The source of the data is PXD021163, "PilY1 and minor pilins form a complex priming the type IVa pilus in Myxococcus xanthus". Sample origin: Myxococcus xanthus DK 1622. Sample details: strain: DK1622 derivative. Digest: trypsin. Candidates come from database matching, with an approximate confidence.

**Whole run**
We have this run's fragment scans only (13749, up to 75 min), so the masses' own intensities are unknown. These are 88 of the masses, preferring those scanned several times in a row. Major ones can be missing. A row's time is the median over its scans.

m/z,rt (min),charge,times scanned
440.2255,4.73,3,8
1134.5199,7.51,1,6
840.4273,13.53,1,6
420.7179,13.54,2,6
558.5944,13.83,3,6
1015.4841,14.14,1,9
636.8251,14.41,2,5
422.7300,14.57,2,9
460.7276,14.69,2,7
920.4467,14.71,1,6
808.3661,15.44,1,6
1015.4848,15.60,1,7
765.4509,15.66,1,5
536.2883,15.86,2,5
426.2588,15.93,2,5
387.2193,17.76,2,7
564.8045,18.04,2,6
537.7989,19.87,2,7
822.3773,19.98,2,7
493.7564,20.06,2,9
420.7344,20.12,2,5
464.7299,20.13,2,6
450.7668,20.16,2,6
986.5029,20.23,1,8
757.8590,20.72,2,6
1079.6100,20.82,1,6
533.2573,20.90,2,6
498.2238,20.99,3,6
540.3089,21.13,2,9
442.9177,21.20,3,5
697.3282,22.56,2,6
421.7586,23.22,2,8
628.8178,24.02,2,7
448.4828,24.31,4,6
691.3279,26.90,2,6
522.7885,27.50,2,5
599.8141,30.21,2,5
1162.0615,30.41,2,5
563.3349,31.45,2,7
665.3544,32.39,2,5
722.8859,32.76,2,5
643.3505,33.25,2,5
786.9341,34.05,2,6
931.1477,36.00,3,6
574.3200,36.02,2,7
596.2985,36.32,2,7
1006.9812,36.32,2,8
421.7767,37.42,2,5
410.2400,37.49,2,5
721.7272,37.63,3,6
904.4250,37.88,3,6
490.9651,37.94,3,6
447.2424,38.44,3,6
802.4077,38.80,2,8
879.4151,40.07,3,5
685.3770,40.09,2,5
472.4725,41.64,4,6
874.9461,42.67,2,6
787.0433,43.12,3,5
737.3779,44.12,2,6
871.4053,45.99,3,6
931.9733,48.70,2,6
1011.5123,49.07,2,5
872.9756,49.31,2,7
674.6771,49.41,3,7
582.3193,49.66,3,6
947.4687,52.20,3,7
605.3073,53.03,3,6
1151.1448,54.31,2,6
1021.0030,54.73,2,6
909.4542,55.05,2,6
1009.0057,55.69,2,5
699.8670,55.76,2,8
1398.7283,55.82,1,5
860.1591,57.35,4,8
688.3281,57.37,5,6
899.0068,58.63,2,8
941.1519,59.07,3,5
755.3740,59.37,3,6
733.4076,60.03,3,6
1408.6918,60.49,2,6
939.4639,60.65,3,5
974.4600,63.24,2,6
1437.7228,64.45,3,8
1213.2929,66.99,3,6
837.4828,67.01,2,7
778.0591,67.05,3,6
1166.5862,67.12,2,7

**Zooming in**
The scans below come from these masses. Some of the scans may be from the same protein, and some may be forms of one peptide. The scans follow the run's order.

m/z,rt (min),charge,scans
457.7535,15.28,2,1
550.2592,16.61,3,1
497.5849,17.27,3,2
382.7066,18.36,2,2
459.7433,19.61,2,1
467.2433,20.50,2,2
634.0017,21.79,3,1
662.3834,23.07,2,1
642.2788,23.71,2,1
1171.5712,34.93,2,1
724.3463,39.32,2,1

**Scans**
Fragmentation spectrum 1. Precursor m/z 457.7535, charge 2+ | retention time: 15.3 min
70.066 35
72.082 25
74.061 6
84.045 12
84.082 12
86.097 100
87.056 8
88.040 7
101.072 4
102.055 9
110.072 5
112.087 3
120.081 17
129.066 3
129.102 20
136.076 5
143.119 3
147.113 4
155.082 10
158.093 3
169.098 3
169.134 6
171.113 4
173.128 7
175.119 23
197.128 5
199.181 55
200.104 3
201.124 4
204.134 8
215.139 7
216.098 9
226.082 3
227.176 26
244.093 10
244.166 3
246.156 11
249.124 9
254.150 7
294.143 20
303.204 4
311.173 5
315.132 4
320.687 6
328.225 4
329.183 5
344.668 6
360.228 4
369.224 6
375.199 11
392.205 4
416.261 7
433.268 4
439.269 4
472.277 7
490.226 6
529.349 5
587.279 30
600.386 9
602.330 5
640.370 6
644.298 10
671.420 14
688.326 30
Match: LITPDEAR
Probability: 0.90
Identified fragments: 86.097 is L/I immonium, 199.181 is a2, 70.066 is P immonium, 688.326 is y6, 587.279 is y5, 227.176 is b2, 175.119 is y1, 294.143 is y5^2, 84.045 is E-18 immonium, 246.156 is y2, 375.199 is y3, 102.055 is E immonium, 215.139 is int IT, 88.040 is D immonium, 344.668 is y6^2, 490.226 is y4, 74.061 is T immonium, 197.128 is int IT-18, 328.225 is b3, 392.205 is y7-18^2, 158.093 is y1-17, 112.087 is R-17 immonium

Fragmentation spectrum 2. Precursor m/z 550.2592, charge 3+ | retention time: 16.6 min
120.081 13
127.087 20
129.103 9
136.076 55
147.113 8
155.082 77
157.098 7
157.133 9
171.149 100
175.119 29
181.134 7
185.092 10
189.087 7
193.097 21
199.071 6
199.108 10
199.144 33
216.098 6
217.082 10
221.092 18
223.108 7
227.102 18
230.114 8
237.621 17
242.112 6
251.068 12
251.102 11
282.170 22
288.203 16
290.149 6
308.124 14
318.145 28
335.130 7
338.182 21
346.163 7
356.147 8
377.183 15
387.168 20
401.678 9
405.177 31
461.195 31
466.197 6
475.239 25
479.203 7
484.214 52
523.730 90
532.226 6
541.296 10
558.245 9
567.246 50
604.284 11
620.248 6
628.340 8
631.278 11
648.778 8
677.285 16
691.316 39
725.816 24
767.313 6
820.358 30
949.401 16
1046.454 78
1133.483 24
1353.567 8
Match: VVPGYSPEESEHYR
Probability: 0.99
Identified fragments: 171.149 is a2, 523.730 is y8^2, 1046.454 is y8, 155.082 is int PG, 136.076 is Y immonium, 484.214 is y12^3, 567.246 is y9^2, 691.316 is y5, 199.144 is b2, 405.177 is int PGYS, 820.358 is y6, 175.119 is y1, 318.145 is int PGY, 475.239 is y3, 1133.483 is y9, 725.816 is y12^2, 338.182 is y2, 193.097 is int GY-28, 127.087 is int PG-28, 221.092 is int GY, 227.102 is int PE, 949.401 is y7, 677.285 is y11^2, 308.124 is int GYS, 604.284 is y4, 251.102 is int YS, 217.082 is int ES, 199.108 is int PE-28, 185.092 is int SP, 401.678 is y6-18^2, 558.245 is y9-18^2, 1353.567 is y11, 648.778 is y10^2, 356.147 is int PEE, 189.087 is int ES-28, 346.163 is y5^2, 181.134 is b2-18, 157.098 is int SP-28, 223.108 is int YS-28, 466.197 is y7-18^2, 199.071 is int ES-18

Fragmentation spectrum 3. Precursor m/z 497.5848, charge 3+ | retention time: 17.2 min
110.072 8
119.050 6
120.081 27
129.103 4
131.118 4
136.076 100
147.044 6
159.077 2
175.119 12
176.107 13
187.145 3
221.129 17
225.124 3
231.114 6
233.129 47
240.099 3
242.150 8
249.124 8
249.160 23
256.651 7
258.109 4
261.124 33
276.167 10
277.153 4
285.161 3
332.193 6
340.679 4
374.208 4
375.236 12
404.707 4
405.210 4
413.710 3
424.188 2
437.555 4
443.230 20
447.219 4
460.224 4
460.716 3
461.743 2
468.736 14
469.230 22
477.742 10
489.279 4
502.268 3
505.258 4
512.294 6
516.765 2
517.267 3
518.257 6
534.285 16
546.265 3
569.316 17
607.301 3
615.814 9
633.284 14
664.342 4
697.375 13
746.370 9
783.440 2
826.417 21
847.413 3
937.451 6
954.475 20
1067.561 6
Match: YPYIQEQGHVTR
Probability: 0.99
Identified fragments: 136.076 is Y immonium, 233.129 is a2, 261.124 is b2, 249.160 is int YI-28, 469.230 is y8-17^2, 826.417 is y7, 954.475 is y8, 443.230 is y11^3, 569.316 is y5, 534.285 is y9^2, 468.736 is y8-18^2, 697.375 is y6, 375.236 is y3, 175.119 is y1, 477.742 is y8^2, 276.167 is y2, 615.814 is y10^2, 242.150 is int IQ, 110.072 is H immonium, 256.651 is y4^2, 512.294 is y4, 937.451 is y8-17, 1067.561 is y9, 664.342 is y11^2, 258.109 is int QE, 405.210 is int YIQ, 374.208 is int PYI, 340.679 is y6-17^2, 277.153 is int YI, 404.707 is y7-18^2, 502.268 is int PYIQ, 413.710 is y7^2, 240.099 is int QE-18, 285.161 is y5^2, 607.301 is y10-17^2, 424.188 is b3

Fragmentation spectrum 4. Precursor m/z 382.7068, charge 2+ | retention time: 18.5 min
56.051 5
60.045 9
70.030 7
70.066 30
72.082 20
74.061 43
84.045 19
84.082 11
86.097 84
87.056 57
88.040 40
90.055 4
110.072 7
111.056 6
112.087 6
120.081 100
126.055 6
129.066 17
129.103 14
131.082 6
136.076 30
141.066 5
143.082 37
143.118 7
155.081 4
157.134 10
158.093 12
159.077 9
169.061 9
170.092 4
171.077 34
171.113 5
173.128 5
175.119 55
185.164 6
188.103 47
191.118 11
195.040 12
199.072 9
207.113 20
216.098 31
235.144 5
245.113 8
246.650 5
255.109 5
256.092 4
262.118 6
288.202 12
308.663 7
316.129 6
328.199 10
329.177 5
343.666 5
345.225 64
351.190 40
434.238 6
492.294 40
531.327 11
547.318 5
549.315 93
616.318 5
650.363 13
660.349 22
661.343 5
Match: NTGFGIR
Probability: 0.99
Identified fragments: 120.081 is F immonium, 549.315 is y5, 86.097 is L/I immonium, 345.225 is y3, 87.056 is a1, 175.119 is y1, 188.103 is a2, 74.061 is T immonium, 492.294 is y4, 216.098 is b2, 650.363 is y6, 158.093 is y1-17, 288.202 is y2, 328.199 is y3-17, 199.072 is b2-17, 159.077 is int TG, 143.118 is int GI-28, 262.118 is int GFG, 112.087 is R-17 immonium, 131.082 is int TG-28, 255.109 is b3-18, 171.113 is int GI, 141.066 is int TG-18, 246.650 is y4^2, 256.092 is b3-17

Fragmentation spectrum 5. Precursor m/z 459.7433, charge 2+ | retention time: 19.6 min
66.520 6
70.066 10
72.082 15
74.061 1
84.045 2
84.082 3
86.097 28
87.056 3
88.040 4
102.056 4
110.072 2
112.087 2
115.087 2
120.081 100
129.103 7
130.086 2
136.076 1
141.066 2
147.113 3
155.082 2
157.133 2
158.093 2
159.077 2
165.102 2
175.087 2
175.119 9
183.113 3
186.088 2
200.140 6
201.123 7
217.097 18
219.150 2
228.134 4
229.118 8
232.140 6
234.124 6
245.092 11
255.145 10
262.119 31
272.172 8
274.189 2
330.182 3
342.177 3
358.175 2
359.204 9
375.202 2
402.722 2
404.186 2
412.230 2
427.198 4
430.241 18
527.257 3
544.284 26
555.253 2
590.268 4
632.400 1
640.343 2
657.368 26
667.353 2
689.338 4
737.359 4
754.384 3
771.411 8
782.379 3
Match: FNLNASPR
Probability: 0.99
Identified fragments: 120.081 is F immonium, 262.119 is b2, 86.097 is L/I immonium, 657.368 is y6, 544.284 is y5, 430.241 is y4, 245.092 is b2-17, 70.066 is P immonium, 255.145 is y2-17, 175.119 is y1, 359.204 is y3, 771.411 is y7, 272.172 is y2, 200.140 is int NL-28, 234.124 is a2, 228.134 is int NL, 527.257 is y5-17, 87.056 is N immonium, 754.384 is y7-17, 342.177 is y3-17, 158.093 is y1-17, 186.088 is int NA, 159.077 is int AS, 375.202 is b3, 112.087 is R-17 immonium, 358.175 is b3-17, 412.230 is y4-18, 141.066 is int AS-18, 640.343 is y6-17

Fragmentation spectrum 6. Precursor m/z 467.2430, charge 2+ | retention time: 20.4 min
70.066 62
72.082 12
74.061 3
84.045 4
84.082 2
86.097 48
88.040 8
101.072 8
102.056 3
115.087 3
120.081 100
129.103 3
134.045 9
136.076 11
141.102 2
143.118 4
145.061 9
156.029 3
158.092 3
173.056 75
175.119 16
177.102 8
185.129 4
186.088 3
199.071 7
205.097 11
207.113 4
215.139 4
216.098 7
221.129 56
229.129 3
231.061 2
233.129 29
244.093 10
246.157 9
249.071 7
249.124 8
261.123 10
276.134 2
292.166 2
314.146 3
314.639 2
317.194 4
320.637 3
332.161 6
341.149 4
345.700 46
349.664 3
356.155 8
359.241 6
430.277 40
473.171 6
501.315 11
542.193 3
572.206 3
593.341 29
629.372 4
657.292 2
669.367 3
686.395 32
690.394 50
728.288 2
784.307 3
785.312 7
Match: DGAPYALAR
Probability: 0.99
Identified fragments: 173.056 is b2, 70.066 is P immonium, 690.394 is y6, 86.097 is L/I immonium, 345.700 is y6^2, 430.277 is y4, 593.341 is y5, 233.129 is int PY-28, 175.119 is y1, 136.076 is Y immonium, 244.093 is b3, 261.123 is int PY, 246.157 is y2, 145.061 is a2, 88.040 is a1, 216.098 is a3, 332.161 is int APY, 359.241 is y3, 341.149 is b4, 185.129 is int AL, 158.092 is y1-17, 229.129 is y2-17
Probable second peptide in the scan: TFGQALAAR/2 at m/z 467.76, with 249.124 is b2, 317.194 is y3, 501.315 is y5, 629.372 is y6, 686.395 is y7

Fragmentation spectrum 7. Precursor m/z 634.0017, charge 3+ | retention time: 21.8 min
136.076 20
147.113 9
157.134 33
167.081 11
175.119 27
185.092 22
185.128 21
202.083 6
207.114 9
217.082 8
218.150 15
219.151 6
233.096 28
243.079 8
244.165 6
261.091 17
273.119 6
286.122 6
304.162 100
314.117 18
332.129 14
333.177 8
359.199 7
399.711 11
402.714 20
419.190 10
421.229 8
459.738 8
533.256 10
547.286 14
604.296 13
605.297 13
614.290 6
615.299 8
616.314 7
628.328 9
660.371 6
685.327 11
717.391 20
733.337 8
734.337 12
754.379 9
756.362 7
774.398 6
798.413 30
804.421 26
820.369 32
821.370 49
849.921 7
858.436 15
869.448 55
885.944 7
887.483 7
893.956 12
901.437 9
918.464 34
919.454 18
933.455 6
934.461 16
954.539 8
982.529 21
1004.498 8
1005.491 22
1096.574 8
Match: LALDRNDAINSGLKDER
Probability: 0.99
Identified fragments: 304.162 is y2, 869.448 is b8, 918.464 is y8, 157.134 is a2, 798.413 is b7, 175.119 is y1, 804.421 is y7, 982.529 is b9, 185.128 is b2, 717.391 is y6, 402.714 is y7^2, 858.436 is y15^2, 547.286 is y4, 893.956 is y16^2, 399.711 is b7^2, 419.190 is y3, 628.328 is parent-17^3, 901.437 is y8-17, 954.539 is a9, 459.738 is y8^2, 1096.574 is b10, 359.199 is y6^2, 849.921 is y15-17^2, 202.083 is int NS, 660.371 is y5

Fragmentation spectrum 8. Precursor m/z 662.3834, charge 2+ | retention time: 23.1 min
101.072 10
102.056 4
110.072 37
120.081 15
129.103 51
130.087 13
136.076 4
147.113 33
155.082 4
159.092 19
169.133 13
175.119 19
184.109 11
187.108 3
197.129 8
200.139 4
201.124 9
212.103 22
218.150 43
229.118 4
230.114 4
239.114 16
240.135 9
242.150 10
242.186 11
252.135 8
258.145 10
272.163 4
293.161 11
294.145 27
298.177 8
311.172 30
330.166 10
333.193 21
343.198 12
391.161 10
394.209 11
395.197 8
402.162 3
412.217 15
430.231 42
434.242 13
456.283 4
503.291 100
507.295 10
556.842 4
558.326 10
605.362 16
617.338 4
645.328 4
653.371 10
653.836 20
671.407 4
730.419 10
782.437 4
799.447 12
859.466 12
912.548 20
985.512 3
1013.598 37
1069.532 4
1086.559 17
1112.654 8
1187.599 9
Match: NPVTLQLKPDAK
Probability: 0.99
Identified fragments: 129.103 is y1-18, 218.150 is y2, 430.231 is y4, 1013.598 is y9, 147.113 is y1, 311.172 is b3, 294.145 is b3-17, 212.103 is b2, 912.548 is y8, 605.362 is y11^2, 412.217 is b4, 169.133 is int PV-28, 130.087 is y1-17, 343.198 is int TLQ, 184.109 is a2, 293.161 is b3-18, 242.186 is int LK, 394.209 is b4-18, 507.295 is y9^2, 101.072 is Q immonium, 653.371 is b6, 558.326 is y5, 242.150 is int LQ, 201.124 is y2-17, 395.197 is b4-17, 1112.654 is y10, 197.129 is int PV, 298.177 is int PVT, 456.283 is int TLQL, 200.139 is y2-18, 556.842 is y10^2, 671.407 is y6, 782.437 is y7-17

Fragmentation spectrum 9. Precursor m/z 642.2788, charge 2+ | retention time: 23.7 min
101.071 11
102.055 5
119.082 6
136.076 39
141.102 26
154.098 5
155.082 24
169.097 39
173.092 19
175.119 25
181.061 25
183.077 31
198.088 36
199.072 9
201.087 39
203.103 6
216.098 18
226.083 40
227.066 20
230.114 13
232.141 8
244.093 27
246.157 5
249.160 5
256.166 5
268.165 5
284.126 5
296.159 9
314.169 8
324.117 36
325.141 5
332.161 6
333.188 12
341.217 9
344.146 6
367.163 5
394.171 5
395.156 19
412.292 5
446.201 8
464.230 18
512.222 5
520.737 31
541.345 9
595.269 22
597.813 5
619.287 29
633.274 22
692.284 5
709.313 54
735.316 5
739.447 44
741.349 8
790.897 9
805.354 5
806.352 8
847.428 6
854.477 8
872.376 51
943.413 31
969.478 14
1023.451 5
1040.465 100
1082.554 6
Match: QDPAYNMMTGR
Probability: 0.99
Identified fragments: 1040.465 is y9, 709.313 is y6, 872.376 is y7, 226.083 is b2-18, 136.076 is Y immonium, 169.097 is int PA, 324.117 is b3-17, 943.413 is y8, 520.737 is y9^2, 244.093 is b2, 141.102 is int PA-28, 175.119 is y1, 633.274 is parent-18^2, 595.269 is y5, 227.066 is b2-17, 395.156 is b4-17, 464.230 is y4, 216.098 is a2, 333.188 is y3, 101.071 is a1, 232.141 is y2, 446.201 is int PAYN, 332.161 is int PAY, 512.222 is y9-17^2, 692.284 is y6-17, 394.171 is b4-18, 284.126 is int DPA

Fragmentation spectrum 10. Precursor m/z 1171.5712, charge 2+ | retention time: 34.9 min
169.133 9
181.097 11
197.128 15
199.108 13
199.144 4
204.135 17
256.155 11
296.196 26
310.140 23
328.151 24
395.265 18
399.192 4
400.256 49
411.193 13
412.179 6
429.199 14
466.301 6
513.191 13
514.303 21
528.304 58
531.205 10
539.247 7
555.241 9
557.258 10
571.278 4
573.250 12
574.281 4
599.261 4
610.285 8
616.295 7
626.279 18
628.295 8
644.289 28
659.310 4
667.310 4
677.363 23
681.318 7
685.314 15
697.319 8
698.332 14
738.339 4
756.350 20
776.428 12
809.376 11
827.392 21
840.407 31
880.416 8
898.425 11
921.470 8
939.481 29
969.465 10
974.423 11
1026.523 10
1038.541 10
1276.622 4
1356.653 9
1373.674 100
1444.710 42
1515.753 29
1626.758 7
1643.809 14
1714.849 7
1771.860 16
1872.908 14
Match: AAPTETGAQAAPSYSYVYNPVGK
Probability: 0.99
Identified fragments: 1373.674 is y12, 400.256 is y4, 1444.710 is y13, 1515.753 is y14, 328.151 is int PTE, 677.363 is y6, 310.140 is int PTE-18, 827.392 is b9, 514.303 is y5, 204.135 is y2, 1771.860 is y17, 197.128 is int PV, 1872.908 is y18, 429.199 is int PTET, 1643.809 is y15, 199.108 is int PT, 776.428 is y7, 898.425 is b10, 809.376 is b9-18, 181.097 is int PT-18, 557.258 is int PTETGA, 1026.523 is y9, 969.465 is b11, 169.133 is int PV-28, 1356.653 is y12-17, 628.295 is b7, 610.285 is b7-18, 880.416 is b10-18, 697.319 is int PSYSYV, 1714.849 is y16, 681.318 is b8-18, 571.278 is b6, 1276.622 is y11

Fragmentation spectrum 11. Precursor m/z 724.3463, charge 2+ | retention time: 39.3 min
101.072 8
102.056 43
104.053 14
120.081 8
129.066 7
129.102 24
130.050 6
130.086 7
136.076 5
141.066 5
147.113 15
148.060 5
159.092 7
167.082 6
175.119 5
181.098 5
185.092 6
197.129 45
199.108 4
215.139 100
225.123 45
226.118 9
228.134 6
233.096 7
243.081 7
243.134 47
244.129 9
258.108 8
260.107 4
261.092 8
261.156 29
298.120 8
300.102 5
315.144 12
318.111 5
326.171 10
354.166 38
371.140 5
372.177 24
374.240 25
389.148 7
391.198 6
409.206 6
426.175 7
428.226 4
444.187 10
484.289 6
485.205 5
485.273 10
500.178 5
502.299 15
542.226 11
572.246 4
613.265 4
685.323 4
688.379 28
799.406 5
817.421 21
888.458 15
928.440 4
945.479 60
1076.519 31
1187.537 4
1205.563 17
Match: ELEMGAEWQLNK
Probability: 0.99
Identified fragments: 215.139 is a2, 945.479 is y8, 243.134 is b2, 225.123 is b2-18, 102.056 is a1, 354.166 is b3-18, 1076.519 is y9, 261.156 is y2, 688.379 is y5, 374.240 is y3, 372.177 is b3, 129.102 is y1-18, 817.421 is y6, 1205.563 is y10, 888.458 is y7, 502.299 is y4, 147.113 is y1, 104.053 is M immonium, 315.144 is int WQ, 542.226 is b5-18, 485.273 is y4-17, 444.187 is int EWQ, 244.129 is y2-17, 258.108 is int GAE, 261.092 is int EM, 101.072 is Q immonium, 159.092 is W immonium, 426.175 is int EWQ-18, 233.096 is int EM-28, 389.148 is int EMGA, 129.066 is int GA, 243.081 is int EM-18, 130.086 is y1-17, 484.289 is y4-18, 228.134 is int LN, 300.102 is int EMG-18, 485.205 is b4-18, 799.406 is y6-18, 318.111 is int EMG, 1187.537 is b10, 613.265 is b6-18, 260.107 is int MGA, 428.226 is int WQL

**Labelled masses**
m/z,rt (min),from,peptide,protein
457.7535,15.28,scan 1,LITPDEAR,"Sarcosine oxidase, beta subunit family protein (Q1D5D0)"
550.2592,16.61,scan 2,VVPGYSPEESEHYR,Prepilin-type N-terminal cleavage/methylation domain protein (Q1DCJ8)
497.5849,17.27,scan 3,YPYIQEQGHVTR,Phosphate-selective porin O and P (Q1DEU2)
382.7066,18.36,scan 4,NTGFGIR,Phosphate-selective porin O and P (Q1DEU2)
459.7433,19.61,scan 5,FNLNASPR,Phosphate-selective porin O and P (Q1DEU2)
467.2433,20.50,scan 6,DGAPYALAR,Phosphate-selective porin O and P (Q1DEU2)
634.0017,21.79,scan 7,LALDRNDAINSGLKDER,Phosphate-selective porin O and P (Q1DEU2)
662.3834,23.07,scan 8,NPVTLQLKPDAK,Lipoprotein (Q1D0B3)
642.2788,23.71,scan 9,QDPAYNMMTGR,Lipoprotein (Q1D0B3)
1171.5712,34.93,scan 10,AAPTETGAQAAPSYSYVYNPVGK,Lipoprotein (Q1D0B3)
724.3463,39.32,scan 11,ELEMGAEWQLNK,Phosphate-selective porin O and P (Q1DEU2)

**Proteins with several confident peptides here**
- Scans 3, 4, 5, 6, 7 and 11: 6 peptides of Phosphate-selective porin O and P (MXAN_0562, Q1DEU2). These scans cover residues 124-130, 203-219, 300-316, 410-421 and 439-450 of its 457 residues.
- Scans 8, 9 and 10: 3 peptides of Lipoprotein (MXAN_5773, Q1D0B3). These scans cover residues 56-78 and 174-196 of its 200 residues.